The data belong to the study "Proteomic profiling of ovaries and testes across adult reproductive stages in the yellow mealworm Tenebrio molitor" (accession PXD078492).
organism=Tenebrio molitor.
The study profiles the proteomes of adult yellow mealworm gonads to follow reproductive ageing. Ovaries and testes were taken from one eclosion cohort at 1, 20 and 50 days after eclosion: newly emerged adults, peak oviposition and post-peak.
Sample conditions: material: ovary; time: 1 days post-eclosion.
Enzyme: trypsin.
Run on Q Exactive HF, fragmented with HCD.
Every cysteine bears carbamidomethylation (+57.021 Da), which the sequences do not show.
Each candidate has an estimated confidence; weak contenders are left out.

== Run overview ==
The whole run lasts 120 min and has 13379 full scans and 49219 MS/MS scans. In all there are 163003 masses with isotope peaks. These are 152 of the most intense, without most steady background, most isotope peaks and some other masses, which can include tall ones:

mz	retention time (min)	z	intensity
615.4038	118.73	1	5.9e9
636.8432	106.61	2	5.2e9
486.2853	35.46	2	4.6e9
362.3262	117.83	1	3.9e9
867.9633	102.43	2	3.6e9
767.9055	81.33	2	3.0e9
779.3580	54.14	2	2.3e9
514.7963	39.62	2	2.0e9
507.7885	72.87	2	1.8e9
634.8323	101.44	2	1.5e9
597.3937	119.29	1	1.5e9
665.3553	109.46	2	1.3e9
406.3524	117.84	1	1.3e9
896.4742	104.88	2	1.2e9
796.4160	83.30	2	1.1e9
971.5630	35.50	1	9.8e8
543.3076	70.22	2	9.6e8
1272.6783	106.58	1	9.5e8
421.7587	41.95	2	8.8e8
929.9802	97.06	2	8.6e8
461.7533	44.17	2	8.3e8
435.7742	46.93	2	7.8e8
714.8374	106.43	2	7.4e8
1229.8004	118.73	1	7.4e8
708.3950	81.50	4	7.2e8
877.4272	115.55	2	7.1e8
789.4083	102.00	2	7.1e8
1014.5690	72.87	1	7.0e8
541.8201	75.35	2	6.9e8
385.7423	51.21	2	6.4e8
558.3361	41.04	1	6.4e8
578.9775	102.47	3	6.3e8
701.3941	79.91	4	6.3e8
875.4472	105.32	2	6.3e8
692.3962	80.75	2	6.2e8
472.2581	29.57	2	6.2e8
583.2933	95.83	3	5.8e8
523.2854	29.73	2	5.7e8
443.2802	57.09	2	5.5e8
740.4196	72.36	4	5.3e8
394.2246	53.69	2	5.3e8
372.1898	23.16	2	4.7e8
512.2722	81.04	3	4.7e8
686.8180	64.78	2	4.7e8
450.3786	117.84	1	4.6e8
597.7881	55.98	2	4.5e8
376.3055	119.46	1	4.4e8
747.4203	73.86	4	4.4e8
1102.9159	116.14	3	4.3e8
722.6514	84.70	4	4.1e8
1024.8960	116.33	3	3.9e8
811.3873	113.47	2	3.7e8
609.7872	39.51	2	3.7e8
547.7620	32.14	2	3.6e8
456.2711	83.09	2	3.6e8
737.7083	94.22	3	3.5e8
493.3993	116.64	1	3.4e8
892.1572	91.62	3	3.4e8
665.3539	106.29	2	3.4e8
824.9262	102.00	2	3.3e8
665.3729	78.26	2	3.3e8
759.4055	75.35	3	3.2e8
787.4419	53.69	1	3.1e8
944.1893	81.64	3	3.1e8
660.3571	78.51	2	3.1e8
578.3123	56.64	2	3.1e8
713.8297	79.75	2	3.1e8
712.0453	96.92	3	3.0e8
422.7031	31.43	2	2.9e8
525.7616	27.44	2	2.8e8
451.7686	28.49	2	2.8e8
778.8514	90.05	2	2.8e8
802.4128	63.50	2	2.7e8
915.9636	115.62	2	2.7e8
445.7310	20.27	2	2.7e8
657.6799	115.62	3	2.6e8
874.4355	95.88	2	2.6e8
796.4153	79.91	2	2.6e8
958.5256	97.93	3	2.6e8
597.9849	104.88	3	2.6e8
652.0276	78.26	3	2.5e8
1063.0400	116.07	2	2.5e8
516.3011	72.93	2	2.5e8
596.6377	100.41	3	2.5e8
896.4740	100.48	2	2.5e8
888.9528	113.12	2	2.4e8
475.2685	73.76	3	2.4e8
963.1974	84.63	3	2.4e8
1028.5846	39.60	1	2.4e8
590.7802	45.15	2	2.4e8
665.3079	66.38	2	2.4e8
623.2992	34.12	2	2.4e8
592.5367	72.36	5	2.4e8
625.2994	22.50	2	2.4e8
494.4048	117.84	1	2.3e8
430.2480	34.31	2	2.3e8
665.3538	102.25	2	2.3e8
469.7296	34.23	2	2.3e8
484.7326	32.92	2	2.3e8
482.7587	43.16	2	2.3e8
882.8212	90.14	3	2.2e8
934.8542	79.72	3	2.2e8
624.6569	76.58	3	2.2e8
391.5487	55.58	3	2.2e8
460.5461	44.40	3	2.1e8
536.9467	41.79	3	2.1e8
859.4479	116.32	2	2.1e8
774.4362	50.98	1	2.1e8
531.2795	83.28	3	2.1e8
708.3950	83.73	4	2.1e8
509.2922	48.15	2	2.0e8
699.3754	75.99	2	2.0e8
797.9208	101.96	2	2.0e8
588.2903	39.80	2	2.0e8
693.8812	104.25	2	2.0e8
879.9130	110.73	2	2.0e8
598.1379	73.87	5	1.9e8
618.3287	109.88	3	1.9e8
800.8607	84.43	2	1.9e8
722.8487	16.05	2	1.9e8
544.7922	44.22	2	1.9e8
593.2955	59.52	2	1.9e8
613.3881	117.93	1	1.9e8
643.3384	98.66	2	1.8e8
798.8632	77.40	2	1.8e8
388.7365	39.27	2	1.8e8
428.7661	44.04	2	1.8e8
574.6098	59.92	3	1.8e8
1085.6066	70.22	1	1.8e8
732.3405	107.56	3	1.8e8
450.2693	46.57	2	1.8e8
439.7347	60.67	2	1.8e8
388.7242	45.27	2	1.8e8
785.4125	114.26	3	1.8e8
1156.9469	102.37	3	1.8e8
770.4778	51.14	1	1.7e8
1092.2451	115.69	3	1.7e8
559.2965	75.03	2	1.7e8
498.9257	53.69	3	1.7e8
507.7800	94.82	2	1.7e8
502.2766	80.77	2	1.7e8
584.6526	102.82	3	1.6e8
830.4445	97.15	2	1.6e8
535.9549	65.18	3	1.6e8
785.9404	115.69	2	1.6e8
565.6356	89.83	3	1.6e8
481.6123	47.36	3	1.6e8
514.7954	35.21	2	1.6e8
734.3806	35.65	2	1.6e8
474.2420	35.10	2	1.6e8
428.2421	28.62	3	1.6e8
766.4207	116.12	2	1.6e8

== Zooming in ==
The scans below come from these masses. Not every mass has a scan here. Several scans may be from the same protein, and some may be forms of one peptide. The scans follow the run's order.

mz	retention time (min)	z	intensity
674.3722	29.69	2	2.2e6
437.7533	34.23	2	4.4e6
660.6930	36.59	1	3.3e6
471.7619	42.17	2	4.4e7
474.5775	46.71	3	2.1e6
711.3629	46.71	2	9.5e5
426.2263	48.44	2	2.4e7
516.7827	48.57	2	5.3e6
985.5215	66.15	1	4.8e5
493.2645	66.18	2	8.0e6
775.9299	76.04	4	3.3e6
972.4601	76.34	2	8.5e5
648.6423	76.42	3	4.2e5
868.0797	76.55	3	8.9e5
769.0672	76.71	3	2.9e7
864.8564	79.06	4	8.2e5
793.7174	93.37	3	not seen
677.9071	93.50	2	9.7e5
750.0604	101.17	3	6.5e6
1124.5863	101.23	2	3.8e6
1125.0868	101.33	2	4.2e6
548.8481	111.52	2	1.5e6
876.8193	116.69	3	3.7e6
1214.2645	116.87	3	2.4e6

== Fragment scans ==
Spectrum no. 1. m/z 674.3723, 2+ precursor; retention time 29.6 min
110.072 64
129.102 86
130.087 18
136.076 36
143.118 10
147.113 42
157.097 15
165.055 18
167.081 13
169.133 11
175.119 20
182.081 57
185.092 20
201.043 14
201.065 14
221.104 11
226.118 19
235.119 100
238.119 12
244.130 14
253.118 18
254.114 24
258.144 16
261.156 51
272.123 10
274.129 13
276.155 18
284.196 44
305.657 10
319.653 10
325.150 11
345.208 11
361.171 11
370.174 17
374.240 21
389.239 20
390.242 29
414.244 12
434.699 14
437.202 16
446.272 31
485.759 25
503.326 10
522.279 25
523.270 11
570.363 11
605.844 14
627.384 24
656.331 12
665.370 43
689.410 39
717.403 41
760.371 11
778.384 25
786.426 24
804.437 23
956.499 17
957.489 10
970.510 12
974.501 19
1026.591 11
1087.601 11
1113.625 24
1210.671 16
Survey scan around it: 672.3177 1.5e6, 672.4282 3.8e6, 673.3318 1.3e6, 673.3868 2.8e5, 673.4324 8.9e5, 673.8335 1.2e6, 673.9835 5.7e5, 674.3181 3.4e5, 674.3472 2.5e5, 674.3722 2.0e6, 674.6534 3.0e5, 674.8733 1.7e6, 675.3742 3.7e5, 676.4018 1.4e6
Labelled peaks: 235.119 b2; 129.102 y1-H2O; 110.072 immonium H; 261.156 y2; 665.370 prec-H2O 2+; 147.113 y1; 778.384 b8; 627.384 y6; 1113.625 y11; 374.240 y3; 974.501 b10; 130.087 y1-NH3; 956.499 b10-H2O; 370.174 internal PSGQ; 1210.671 y12; 244.130 y2-NH3; 605.844 y12 2+; 760.371 b8-H2O; 1026.591 y10; 570.363 y5
Proposed peptides:
* HPSGQTLGPVINK, confident

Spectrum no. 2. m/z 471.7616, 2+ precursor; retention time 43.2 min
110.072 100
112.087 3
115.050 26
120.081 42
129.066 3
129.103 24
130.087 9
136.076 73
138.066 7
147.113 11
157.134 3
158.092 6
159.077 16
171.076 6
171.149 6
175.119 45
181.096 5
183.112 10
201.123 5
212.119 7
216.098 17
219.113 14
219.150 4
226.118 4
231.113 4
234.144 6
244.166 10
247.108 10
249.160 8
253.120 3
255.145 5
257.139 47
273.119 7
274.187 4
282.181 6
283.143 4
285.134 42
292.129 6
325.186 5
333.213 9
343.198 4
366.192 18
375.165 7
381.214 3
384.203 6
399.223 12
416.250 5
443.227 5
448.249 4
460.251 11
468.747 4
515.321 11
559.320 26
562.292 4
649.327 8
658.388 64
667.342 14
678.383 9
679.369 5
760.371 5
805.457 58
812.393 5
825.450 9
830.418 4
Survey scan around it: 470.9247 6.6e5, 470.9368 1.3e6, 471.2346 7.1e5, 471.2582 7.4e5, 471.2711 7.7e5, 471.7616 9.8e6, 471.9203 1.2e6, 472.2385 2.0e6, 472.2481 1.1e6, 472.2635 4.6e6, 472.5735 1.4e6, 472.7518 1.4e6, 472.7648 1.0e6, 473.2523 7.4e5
Labelled peaks: 110.072 immonium H; 658.388 y6; 805.457 y7; 257.139 a2; 175.119 y1; 285.134 b2; 120.081 immonium F; 559.320 y5; 366.192 b3-H2O; 460.251 y4; 273.119 y2-NH3; 158.092 y1-NH3; 384.203 b3; 443.227 y4-NH3; 112.087 immonium R-NH3
Proposed peptides:
* HFVVGLDR, confident

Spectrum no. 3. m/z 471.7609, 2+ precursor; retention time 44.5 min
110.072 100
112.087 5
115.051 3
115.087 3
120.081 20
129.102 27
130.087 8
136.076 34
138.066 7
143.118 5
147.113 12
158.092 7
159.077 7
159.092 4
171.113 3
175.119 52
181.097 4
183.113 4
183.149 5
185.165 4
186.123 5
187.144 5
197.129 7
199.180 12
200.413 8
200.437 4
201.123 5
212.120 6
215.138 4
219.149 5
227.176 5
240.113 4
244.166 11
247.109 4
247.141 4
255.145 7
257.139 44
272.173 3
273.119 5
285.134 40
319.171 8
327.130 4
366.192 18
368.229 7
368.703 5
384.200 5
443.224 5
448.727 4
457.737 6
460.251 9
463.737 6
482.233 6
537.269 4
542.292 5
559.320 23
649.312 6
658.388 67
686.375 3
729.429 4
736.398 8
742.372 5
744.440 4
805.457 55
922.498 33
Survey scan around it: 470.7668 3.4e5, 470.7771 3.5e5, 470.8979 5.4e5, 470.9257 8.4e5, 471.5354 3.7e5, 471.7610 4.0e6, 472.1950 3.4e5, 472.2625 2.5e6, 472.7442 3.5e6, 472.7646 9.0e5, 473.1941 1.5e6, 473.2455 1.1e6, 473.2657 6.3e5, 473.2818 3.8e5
Same precursor as scan 2. Recurring here: that scan's b2, b3, y1, y4, y5, y6 and y7.
Labelled peaks: 110.072 immonium H; 658.388 y6; 805.457 y7; 175.119 y1; 257.139 a2; 285.134 b2; 559.320 y5; 120.081 immonium F; 366.192 b3-H2O; 460.251 y4; 158.092 y1-NH3; 443.224 y4-NH3; 384.200 b3; 273.119 y2-NH3; 112.087 immonium R-NH3; 143.118 internal GL-CO; 542.292 y5-NH3; 171.113 internal GL
Proposed peptides:
* HFVVGLDR, confident

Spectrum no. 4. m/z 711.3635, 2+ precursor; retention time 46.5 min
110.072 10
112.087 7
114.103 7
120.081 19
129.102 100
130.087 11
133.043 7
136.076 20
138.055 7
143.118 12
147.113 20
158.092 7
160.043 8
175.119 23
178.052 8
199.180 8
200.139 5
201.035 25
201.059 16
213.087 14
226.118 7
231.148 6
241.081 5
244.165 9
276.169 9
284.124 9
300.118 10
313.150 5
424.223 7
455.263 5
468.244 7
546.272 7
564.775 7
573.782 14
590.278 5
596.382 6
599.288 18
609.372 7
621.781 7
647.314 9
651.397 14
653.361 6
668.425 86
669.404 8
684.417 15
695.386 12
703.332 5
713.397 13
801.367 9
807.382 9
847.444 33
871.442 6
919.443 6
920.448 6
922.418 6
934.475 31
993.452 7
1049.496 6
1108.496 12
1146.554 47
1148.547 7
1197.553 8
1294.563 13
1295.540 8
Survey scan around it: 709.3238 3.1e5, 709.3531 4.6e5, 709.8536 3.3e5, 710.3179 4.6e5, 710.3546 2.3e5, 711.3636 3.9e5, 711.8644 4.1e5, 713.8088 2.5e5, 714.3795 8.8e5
Labelled peaks: 1146.554 y11; 847.444 y8; 934.475 y9; 175.119 y1; 136.076 immonium Y; 120.081 immonium F; 573.782 y11 2+; 300.118 internal PDS; 647.314 y12 2+; 276.169 b2; 112.087 immonium R-NH3; 424.223 y8 2+; 158.092 y1-NH3; 564.775 y11-H2O 2+; 1049.496 y10
Proposed peptides:
* KFPDSPGGVAYQR, confident

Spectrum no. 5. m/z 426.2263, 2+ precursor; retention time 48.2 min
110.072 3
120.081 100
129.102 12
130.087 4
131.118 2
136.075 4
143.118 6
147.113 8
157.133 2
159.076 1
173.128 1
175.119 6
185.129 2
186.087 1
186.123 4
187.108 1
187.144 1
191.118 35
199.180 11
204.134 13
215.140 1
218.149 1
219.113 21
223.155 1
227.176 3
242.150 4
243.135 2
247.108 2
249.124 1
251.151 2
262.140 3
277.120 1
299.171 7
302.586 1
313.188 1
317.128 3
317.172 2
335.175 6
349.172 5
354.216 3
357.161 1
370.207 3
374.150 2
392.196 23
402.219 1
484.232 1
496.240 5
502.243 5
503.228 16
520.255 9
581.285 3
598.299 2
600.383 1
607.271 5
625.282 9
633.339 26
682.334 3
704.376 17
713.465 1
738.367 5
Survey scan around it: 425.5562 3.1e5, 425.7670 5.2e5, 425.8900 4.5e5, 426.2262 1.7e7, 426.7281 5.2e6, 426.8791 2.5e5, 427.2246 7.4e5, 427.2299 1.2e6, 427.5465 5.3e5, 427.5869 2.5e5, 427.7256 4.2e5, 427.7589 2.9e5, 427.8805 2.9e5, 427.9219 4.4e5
Labelled peaks: 120.081 immonium F; 191.118 a2; 633.339 y6; 392.196 y4; 219.113 b2; 704.376 y7; 503.228 y5-NH3; 204.134 y2; 129.102 y1-H2O; 520.255 y5; 147.113 y1; 299.171 internal LQG; 335.175 y3; 186.123 y2-H2O; 242.150 internal LQ; 130.087 y1-NH3; 370.207 internal ALQG; 317.128 internal QGM; 157.133 internal AL-CO; 374.150 internal QGMG; 185.129 internal AL; 317.172 y6 2+; 186.087 internal QG; 187.108 y2-NH3; 313.188 internal ALQ
Proposed peptides:
* FALQGMGK, confident

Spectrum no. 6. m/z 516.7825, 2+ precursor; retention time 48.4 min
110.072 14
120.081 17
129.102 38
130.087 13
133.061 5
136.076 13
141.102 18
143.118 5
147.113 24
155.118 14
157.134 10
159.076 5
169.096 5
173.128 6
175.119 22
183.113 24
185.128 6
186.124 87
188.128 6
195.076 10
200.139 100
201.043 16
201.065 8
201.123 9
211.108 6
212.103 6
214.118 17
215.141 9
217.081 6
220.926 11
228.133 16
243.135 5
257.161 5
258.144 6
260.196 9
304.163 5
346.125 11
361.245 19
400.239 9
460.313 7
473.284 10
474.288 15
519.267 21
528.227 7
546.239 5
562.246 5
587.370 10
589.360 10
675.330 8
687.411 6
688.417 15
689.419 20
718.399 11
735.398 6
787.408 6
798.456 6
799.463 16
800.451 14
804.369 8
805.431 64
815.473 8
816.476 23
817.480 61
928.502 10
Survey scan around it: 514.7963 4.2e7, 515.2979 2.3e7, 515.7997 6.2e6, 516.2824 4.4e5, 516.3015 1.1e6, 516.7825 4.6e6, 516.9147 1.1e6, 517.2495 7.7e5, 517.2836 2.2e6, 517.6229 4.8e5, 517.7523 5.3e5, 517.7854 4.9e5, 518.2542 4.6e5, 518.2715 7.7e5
Labelled peaks: 200.139 a2; 805.431 y7; 129.102 y1-H2O; 147.113 y1; 361.245 y3; 228.133 b2; 130.087 y1-NH3; 718.399 y6; 346.125 internal SEE; 589.360 y5; 260.196 y2; 460.313 y4; 211.108 b2-NH3
Proposed peptides:
* NLSEEVTLK, confident

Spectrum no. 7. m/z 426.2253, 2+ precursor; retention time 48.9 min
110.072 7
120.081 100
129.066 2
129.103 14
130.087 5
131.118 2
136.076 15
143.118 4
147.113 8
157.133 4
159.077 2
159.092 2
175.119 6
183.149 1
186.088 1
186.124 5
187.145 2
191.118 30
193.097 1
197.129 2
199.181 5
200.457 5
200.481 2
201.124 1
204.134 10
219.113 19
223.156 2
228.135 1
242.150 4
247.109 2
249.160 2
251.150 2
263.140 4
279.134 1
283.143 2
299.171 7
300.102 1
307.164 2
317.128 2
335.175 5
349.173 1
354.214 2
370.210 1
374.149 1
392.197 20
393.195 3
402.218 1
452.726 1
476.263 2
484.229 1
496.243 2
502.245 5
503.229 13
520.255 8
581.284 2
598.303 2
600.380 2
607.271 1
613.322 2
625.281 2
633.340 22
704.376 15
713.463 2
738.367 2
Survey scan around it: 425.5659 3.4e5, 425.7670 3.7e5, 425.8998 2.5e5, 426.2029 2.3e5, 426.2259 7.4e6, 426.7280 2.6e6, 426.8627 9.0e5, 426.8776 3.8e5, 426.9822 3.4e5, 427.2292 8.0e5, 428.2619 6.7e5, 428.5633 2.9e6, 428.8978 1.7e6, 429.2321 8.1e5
The same precursor as scan 5. Recurring here: scan 5's b2, y1, y2, y3, y4, y5, y6 and y7.
Labelled peaks: 120.081 immonium F; 191.118 a2; 633.340 y6; 392.197 y4; 219.113 b2; 704.376 y7; 129.103 y1-H2O; 503.229 y5-NH3; 204.134 y2; 147.113 y1; 520.255 y5; 299.171 internal LQG; 130.087 y1-NH3; 335.175 y3; 186.124 y2-H2O; 242.150 internal LQ; 317.128 internal QGM; 370.210 internal ALQG; 186.088 internal QG; 374.149 internal QGMG
Proposed peptides:
* FALQGMGK, confident

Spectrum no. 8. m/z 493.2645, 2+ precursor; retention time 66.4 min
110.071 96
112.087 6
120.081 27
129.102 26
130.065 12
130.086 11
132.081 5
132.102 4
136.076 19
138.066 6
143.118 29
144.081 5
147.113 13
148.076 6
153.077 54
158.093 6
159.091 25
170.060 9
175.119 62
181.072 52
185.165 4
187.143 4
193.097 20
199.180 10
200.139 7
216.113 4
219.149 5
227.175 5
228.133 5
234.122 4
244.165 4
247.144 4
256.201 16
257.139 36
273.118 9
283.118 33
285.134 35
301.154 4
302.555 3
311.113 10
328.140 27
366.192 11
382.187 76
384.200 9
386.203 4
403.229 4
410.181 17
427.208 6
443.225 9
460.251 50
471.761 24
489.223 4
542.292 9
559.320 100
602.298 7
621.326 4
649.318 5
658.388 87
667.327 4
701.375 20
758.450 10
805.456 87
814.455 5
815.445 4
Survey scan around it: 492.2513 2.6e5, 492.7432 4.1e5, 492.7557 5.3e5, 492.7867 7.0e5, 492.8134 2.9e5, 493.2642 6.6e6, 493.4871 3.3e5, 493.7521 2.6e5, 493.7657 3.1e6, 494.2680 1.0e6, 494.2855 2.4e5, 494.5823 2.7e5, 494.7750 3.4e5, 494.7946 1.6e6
Against scan 2, the neutral mass is about 43.01 Da heavier. The peaks in common include that scan's y1, y4, y5, y6 and y7. Moved by the same mass: that scan's b2 to 328.140, b3 to 427.208.
Labelled peaks: 559.320 y5; 110.071 immonium H; 805.456 y7; 658.388 y6; 175.119 y1; 153.077 a1; 181.072 b1; 460.251 y4; 328.140 b2; 120.081 immonium F; 443.225 y4-NH3; 542.292 y5-NH3; 273.118 y2-NH3; 158.093 y1-NH3; 427.208 b3; 112.087 immonium R-NH3; 219.149 internal FV-CO; 403.229 y3; 247.144 internal FV; 386.203 y3-NH3
Proposed peptides:
* (+43.01)-HFVVGLDR, fairly confident

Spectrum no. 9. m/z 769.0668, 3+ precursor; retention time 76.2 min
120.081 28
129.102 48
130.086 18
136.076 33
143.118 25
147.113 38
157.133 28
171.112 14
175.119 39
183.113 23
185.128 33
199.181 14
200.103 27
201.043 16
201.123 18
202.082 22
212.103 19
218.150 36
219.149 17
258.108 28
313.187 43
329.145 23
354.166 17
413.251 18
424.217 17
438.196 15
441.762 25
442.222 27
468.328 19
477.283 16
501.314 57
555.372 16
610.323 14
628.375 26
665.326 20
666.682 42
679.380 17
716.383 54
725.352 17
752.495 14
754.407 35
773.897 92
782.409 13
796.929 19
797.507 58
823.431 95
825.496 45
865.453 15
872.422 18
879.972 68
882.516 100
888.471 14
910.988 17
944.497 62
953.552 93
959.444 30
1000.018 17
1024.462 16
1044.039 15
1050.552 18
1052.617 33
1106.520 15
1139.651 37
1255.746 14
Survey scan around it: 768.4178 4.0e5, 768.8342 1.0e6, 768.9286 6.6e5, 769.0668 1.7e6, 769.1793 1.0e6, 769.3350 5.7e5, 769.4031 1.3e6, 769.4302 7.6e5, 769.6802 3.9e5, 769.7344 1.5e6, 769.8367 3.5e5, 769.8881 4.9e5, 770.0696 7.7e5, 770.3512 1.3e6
Labelled peaks: no assignments
Proposed peptides: unknown

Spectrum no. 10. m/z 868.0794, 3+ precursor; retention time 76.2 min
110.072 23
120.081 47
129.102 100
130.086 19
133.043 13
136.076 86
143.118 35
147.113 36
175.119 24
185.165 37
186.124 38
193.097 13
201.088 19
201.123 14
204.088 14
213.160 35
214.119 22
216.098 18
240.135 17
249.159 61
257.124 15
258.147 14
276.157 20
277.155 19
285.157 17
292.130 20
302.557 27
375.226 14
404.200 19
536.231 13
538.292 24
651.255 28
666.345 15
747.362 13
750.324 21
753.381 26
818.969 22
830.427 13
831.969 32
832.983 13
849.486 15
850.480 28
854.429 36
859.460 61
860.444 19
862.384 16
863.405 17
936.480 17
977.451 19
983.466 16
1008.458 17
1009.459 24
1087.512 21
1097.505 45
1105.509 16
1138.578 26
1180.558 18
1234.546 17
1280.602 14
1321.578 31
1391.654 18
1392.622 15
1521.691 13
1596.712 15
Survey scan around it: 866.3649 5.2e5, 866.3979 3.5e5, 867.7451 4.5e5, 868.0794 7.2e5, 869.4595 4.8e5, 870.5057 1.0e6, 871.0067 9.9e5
Labelled peaks: no assignments
Proposed peptides: unknown

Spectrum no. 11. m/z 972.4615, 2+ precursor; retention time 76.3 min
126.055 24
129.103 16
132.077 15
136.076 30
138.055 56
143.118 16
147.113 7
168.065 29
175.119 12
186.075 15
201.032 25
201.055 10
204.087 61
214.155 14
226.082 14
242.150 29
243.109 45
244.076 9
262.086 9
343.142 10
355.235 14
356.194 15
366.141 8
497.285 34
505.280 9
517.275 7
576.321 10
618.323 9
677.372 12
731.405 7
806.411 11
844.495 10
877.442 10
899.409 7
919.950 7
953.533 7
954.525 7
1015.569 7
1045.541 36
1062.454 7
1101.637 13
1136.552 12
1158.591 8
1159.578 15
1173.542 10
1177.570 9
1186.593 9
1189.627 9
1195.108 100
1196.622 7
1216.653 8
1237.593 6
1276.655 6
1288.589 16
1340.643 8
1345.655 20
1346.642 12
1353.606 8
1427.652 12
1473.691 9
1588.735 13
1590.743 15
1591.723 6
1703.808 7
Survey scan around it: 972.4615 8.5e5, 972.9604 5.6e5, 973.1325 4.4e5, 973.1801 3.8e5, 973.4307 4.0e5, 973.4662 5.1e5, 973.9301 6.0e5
Labelled peaks: 243.109 b2; 1045.541 y10; 1345.655 y13; 129.103 y1-H2O; 356.194 b3; 1159.578 y11; 226.082 b2-NH3; 1588.735 y16; 677.372 y6; 806.411 y7; 576.321 y5; 877.442 y8; 1473.691 y15; 505.280 y4; 147.113 y1
Proposed peptides:
* NQLDGAGENPAAETAMNLK, confident

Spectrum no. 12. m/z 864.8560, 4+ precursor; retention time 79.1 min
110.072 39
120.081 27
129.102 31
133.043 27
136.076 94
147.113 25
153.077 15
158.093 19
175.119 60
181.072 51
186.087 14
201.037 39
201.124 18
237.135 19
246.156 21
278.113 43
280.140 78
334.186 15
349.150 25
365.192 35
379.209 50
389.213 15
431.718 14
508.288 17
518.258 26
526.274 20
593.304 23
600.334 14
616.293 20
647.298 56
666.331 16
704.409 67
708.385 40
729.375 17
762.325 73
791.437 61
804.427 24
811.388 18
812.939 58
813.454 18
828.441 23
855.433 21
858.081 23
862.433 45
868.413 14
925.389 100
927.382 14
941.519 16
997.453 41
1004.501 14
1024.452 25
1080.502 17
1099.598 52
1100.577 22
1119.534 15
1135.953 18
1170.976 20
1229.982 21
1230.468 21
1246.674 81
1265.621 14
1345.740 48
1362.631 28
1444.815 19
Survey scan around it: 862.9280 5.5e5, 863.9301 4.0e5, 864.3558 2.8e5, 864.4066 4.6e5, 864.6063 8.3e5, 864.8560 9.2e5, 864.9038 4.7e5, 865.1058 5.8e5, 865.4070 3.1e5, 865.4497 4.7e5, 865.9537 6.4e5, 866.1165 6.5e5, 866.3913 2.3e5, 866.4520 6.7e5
Labelled peaks: no assignments
Proposed peptides: unknown

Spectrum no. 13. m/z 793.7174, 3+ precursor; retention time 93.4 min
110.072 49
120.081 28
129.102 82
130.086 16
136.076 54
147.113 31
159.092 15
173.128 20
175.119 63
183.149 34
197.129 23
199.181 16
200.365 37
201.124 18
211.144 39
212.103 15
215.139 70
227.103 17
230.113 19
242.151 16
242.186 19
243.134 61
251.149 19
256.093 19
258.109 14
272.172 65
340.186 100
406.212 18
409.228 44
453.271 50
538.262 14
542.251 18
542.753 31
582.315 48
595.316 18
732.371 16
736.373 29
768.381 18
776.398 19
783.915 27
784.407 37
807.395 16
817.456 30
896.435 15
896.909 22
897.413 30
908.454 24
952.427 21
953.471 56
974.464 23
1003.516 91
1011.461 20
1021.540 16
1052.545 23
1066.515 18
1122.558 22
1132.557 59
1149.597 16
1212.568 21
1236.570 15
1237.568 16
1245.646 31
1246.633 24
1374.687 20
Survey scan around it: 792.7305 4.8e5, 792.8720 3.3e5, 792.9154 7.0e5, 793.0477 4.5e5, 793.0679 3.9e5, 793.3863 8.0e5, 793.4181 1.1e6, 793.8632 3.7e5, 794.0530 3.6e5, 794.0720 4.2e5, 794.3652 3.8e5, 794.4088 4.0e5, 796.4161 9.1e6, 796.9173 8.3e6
Labelled peaks: 215.139 a2; 272.172 y2; 175.119 y1; 243.134 b2; 110.072 immonium H; 409.228 y3; 897.413 y14 2+ M+1; 120.081 immonium F; 974.464 y7; 896.909 y14 2+; 952.427 y15-NH3 2+; 1011.461 y16 2+; 595.316 y4; 1237.568 y9 M+1; 732.371 y5; 159.092 immonium W; 1236.570 y9
Proposed peptides:
* ELITQGEQELFDNQHWHPR selected as M+2, confident

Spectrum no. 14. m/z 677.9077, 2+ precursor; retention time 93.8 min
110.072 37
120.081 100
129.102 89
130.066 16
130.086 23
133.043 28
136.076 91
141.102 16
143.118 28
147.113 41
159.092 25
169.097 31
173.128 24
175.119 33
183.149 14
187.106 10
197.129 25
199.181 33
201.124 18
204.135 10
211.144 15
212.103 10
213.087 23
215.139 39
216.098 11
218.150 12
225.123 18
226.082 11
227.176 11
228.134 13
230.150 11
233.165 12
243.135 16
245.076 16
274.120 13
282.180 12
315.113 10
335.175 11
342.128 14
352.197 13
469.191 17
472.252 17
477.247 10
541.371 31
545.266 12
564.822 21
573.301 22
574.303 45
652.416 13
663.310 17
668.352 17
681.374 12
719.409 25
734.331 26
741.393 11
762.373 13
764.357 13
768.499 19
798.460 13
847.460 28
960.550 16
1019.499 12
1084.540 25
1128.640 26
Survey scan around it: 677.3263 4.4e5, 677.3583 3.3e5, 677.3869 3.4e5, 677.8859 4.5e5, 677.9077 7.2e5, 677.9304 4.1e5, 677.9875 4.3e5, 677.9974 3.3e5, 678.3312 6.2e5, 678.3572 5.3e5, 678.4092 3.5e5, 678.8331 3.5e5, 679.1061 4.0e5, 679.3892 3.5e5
Labelled peaks: 175.119 y1; 199.181 a2; 847.460 y8; 1128.640 y11; 719.409 y7; 564.822 y11 2+; 960.550 y9; 227.176 b2
Proposed peptides:
* ILPALQTALATSR, fairly confident

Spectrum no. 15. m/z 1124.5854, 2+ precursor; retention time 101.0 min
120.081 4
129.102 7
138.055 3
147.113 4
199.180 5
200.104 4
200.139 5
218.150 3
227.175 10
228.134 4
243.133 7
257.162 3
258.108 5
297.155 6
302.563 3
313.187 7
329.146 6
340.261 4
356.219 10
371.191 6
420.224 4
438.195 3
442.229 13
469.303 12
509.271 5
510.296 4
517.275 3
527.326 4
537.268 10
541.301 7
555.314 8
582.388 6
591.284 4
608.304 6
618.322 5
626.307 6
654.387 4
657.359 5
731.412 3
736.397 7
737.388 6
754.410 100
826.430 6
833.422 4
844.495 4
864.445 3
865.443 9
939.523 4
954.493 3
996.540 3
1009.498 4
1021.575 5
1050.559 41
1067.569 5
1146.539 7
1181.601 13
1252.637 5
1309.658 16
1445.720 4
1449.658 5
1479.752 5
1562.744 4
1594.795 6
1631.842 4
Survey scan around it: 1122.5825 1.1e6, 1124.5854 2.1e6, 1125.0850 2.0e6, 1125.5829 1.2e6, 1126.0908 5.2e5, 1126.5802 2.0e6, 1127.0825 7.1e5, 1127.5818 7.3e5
Labelled peaks: 754.410 y7; 1050.559 y10; 1309.658 y13; 442.229 b4; 1181.601 y11; 537.268 internal PPENV; 865.443 y8-NH3; 555.314 b5; 313.187 b3; 129.102 y1-H2O; 243.133 internal EL; 736.397 y7-H2O; 826.430 b8; 329.146 internal AQE; 1594.795 y16; 297.155 internal PAQ; 371.191 internal QEL; 737.388 y7-NH3; 608.304 internal PPENVA; 258.108 internal QE; 1067.569 b11; 657.359 y6; 1479.752 y15; 200.139 y2-H2O; 1252.637 y12; 147.113 y1; 939.523 b9; 200.104 internal AQ; 228.134 internal GLG; 654.387 b6; 996.540 b10; 218.150 y2
Proposed peptides:
* IAQELVDGLGAMPAQPPENVAK, confident

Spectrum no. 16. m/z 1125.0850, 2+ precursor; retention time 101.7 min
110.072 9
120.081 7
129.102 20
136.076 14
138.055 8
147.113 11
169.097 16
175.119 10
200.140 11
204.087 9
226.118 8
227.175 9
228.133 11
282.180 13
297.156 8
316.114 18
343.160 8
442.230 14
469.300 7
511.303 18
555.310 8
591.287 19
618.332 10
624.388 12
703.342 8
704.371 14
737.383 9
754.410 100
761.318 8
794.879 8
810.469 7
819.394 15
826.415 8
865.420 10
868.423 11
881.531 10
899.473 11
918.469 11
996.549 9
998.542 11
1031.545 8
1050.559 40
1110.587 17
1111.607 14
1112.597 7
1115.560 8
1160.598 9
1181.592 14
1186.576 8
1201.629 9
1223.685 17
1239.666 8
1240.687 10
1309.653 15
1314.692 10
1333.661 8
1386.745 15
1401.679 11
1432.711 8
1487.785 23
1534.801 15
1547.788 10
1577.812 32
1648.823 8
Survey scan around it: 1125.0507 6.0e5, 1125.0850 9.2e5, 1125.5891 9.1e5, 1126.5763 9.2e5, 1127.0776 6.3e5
Labelled peaks: 754.410 y7; 1050.559 y10; 129.102 y1-H2O; 1309.653 y13; 1181.592 y11; 442.230 b4; 147.113 y1; 200.140 y2-H2O; 228.133 internal GLG; 737.383 y7-NH3; 996.549 b10; 297.156 internal PAQ; 555.310 b5; 826.415 b8; 1115.560 prec-H2O 2+; 343.160 internal ENV
Proposed peptides:
* IAQELVDGLGAMPAQPPENVAK selected as M+1, fairly confident

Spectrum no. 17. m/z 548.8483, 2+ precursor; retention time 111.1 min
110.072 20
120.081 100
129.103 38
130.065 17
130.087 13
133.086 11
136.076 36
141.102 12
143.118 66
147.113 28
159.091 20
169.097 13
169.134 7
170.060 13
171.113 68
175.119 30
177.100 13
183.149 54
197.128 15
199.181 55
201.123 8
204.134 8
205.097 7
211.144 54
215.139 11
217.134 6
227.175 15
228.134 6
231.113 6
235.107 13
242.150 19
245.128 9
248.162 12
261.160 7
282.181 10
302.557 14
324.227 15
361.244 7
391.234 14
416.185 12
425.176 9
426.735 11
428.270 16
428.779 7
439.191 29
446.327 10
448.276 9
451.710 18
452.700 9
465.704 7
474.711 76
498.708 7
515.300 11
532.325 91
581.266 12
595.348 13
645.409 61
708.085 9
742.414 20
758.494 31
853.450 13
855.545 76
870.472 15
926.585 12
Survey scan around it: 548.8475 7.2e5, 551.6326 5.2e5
Labelled peaks: 120.081 immonium F; 532.325 y4; 855.545 y7; 171.113 b2; 143.118 a2; 645.409 y5; 758.494 y6; 175.119 y1; 242.150 b3; 324.227 internal PIL; 926.585 y8; 515.300 y4-NH3; 282.181 internal IAP
Proposed peptides:
* GIAPILPIFR, confident
Likely co-fragmented peptide: LLQFFSLTK (2+, m/z 548.82): 147.113 y1; 227.175 b2; 248.162 y2; 361.244 y3; 448.276 y4; 595.348 y5; 742.414 y6; 870.472 y7

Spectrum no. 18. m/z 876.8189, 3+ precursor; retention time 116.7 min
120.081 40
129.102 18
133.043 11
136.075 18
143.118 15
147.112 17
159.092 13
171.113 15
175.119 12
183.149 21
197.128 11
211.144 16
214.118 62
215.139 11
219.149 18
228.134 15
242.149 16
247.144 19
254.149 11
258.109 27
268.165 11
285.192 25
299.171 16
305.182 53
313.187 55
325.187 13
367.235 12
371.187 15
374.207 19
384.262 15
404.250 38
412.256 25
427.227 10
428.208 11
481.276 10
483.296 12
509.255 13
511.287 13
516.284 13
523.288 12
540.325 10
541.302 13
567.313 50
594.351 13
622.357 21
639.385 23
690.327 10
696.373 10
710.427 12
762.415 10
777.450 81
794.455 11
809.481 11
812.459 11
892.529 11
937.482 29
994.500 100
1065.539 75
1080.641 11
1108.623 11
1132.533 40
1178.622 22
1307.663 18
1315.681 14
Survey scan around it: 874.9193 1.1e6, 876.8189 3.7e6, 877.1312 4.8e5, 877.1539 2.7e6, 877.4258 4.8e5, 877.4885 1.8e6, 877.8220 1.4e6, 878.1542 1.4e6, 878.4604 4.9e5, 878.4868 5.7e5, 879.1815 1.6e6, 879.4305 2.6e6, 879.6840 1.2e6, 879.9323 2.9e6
Labelled peaks: 994.500 y9; 777.450 y7; 1065.539 y10; 214.118 b3; 313.187 b4; 305.182 y3; 567.313 y5; 404.250 y4; 937.482 y8; 258.109 internal QE; 285.192 a4; 412.256 b5; 639.385 b7; 1178.622 y11; 183.149 internal PI-CO; 622.357 b7-NH3; 374.207 internal PIY; 136.075 immonium Y; 129.102 y1-H2O; 1307.663 y12; 147.112 y1; 299.171 internal NIA; 242.149 internal LQ; 211.144 internal PI; 228.134 internal NI; 384.262 a5; 143.118 internal LG-CO; 171.113 internal LG; 892.529 b10-H2O; 133.043 immonium C(cam); 1080.641 b12
Proposed peptides:
* GGVVVNIASILGLQELAGCPIYVGTK, confident

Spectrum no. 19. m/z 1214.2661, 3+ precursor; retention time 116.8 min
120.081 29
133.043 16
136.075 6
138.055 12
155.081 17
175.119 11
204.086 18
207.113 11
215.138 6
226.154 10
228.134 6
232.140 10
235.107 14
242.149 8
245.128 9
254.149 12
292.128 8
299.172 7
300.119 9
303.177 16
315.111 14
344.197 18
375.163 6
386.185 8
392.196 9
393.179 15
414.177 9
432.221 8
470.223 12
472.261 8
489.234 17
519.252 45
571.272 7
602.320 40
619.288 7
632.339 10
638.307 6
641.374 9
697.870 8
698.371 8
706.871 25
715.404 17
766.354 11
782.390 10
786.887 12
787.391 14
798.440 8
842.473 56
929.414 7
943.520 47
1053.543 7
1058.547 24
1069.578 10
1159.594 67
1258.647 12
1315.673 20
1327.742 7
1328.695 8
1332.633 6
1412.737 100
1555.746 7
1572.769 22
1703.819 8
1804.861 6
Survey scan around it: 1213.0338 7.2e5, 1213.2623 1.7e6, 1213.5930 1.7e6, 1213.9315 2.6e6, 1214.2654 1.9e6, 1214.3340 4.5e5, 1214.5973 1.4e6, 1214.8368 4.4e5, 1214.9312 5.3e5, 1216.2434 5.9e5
Labelled peaks: 1412.737 y14; 1159.594 y11; 842.473 y8; 943.520 y9; 519.252 y5; 120.081 immonium F; 706.871 y14 2+; 1058.547 y10; 1572.769 y15; 1315.673 y13; 155.081 internal PG; 133.043 immonium C(cam); 303.177 y3; 393.179 b4; 235.107 b2; 315.111 internal CPG; 787.391 y15 2+ M+1; 254.149 internal PGV; 786.887 y15 2+; 470.223 internal PGVTD; 175.119 y1; 207.113 a2; 766.354 b7-H2O; 632.339 y6; 782.390 internal PFFYNL; 232.140 y2; 392.196 internal PFF; 245.128 internal PF; 414.177 internal CPGV; 242.149 internal IQ; 292.128 b3; 432.221 y4; 472.261 y9 2+; 698.371 y14-H2O 2+ M+1; 697.870 y14-H2O 2+; 1703.819 y16; 299.172 internal GIQ; 619.288 b6-H2O; 571.272 internal PGVTDT; 929.414 b8-H2O; 1555.746 b14-H2O; 375.163 b4-H2O; 228.134 internal NL; 1804.861 y17; 215.138 internal LT; 136.075 immonium Y; 1332.633 b12
Proposed peptides:
* SFGTPFFYNLTGIQFLTMCPGVTDTPLISEAGR selected as M+3, confident

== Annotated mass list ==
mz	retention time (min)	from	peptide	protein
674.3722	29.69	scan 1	HPSGQTLGPVINK	Transforming acidic coiled-coil-containing protein C-terminal domain-containing protein (A0A8J6H6L2)
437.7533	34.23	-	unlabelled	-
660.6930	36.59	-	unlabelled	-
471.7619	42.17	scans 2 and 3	HFVVGLDR	Uncharacterized protein (A0A8J6HE29)
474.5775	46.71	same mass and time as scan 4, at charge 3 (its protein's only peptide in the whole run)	KFPDSPGGVAYQR	NADH dehydrogenase [ubiquinone] 1 beta subcomplex subunit 9 (A0A8J6LEU2) (rests on one peptide)
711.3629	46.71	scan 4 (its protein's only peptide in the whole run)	KFPDSPGGVAYQR	NADH dehydrogenase [ubiquinone] 1 beta subcomplex subunit 9 (A0A8J6LEU2) (rests on one peptide)
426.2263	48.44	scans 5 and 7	FALQGMGK	Uncharacterized protein (A0A8J6HE29)
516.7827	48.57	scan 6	NLSEEVTLK	Transforming acidic coiled-coil-containing protein C-terminal domain-containing protein (A0A8J6H6L2)
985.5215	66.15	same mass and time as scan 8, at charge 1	(+43.01)-HFVVGLDR	Uncharacterized protein (A0A8J6HE29)
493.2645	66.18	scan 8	(+43.01)-HFVVGLDR	Uncharacterized protein (A0A8J6HE29)
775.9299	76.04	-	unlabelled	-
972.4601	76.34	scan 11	NQLDGAGENPAAETAMNLK	Transforming acidic coiled-coil-containing protein C-terminal domain-containing protein (A0A8J6H6L2)
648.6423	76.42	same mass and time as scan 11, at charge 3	NQLDGAGENPAAETAMNLK	Transforming acidic coiled-coil-containing protein C-terminal domain-containing protein (A0A8J6H6L2)
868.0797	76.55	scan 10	unlabelled	-
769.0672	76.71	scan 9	unlabelled	-
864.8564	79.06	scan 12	unlabelled	-
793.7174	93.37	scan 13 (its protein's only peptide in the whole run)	ELITQGEQELFDNQHWHPR selected as M+2	NADH dehydrogenase [ubiquinone] 1 beta subcomplex subunit 9 (A0A8J6LEU2) (rests on one peptide)
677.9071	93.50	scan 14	ILPALQTALATSR	TOG domain-containing protein (A0A8J6HIH4)
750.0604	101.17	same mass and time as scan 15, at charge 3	IAQELVDGLGAMPAQPPENVAK	Uncharacterized protein (A0A8J6HE29)
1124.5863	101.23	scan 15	IAQELVDGLGAMPAQPPENVAK	Uncharacterized protein (A0A8J6HE29)
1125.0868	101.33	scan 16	IAQELVDGLGAMPAQPPENVAK selected as M+1	Uncharacterized protein (A0A8J6HE29)
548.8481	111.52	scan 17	GIAPILPIFR	TOG domain-containing protein (A0A8J6HIH4)
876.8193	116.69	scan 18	GGVVVNIASILGLQELAGCPIYVGTK	Uncharacterized protein (A0A8J6HE29)
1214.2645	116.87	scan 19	SFGTPFFYNLTGIQFLTMCPGVTDTPLISEAGR selected as M+3	Uncharacterized protein (A0A8J6HE29)

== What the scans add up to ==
- Scans 1, 6 and 11: 3 peptides of Transforming acidic coiled-coil-containing protein C-terminal domain-containing protein (GEV33_013739, A0A8J6H6L2). These scans cover residues 522-534, 600-618 and 703-711 of its 1257 residues.
- Scans 2, 3, 5, 7, 8, 15, 16, 18 and 19: 5 peptides of Uncharacterized protein (GEV33_005671, A0A8J6HE29). These scans cover residues 9-105 of its 611 residues.
- Scans 4 and 13: 2 peptides of NADH dehydrogenase [ubiquinone] 1 beta subcomplex subunit 9 (GEV33_006017, A0A8J6LEU2). These scans cover residues 106-137 of its 188 residues.
- Scans 14 and 17: 2 peptides of TOG domain-containing protein (GEV33_007516, A0A8J6HIH4). These scans cover residues 1317-1329 and 1465-1474 of its 1888 residues.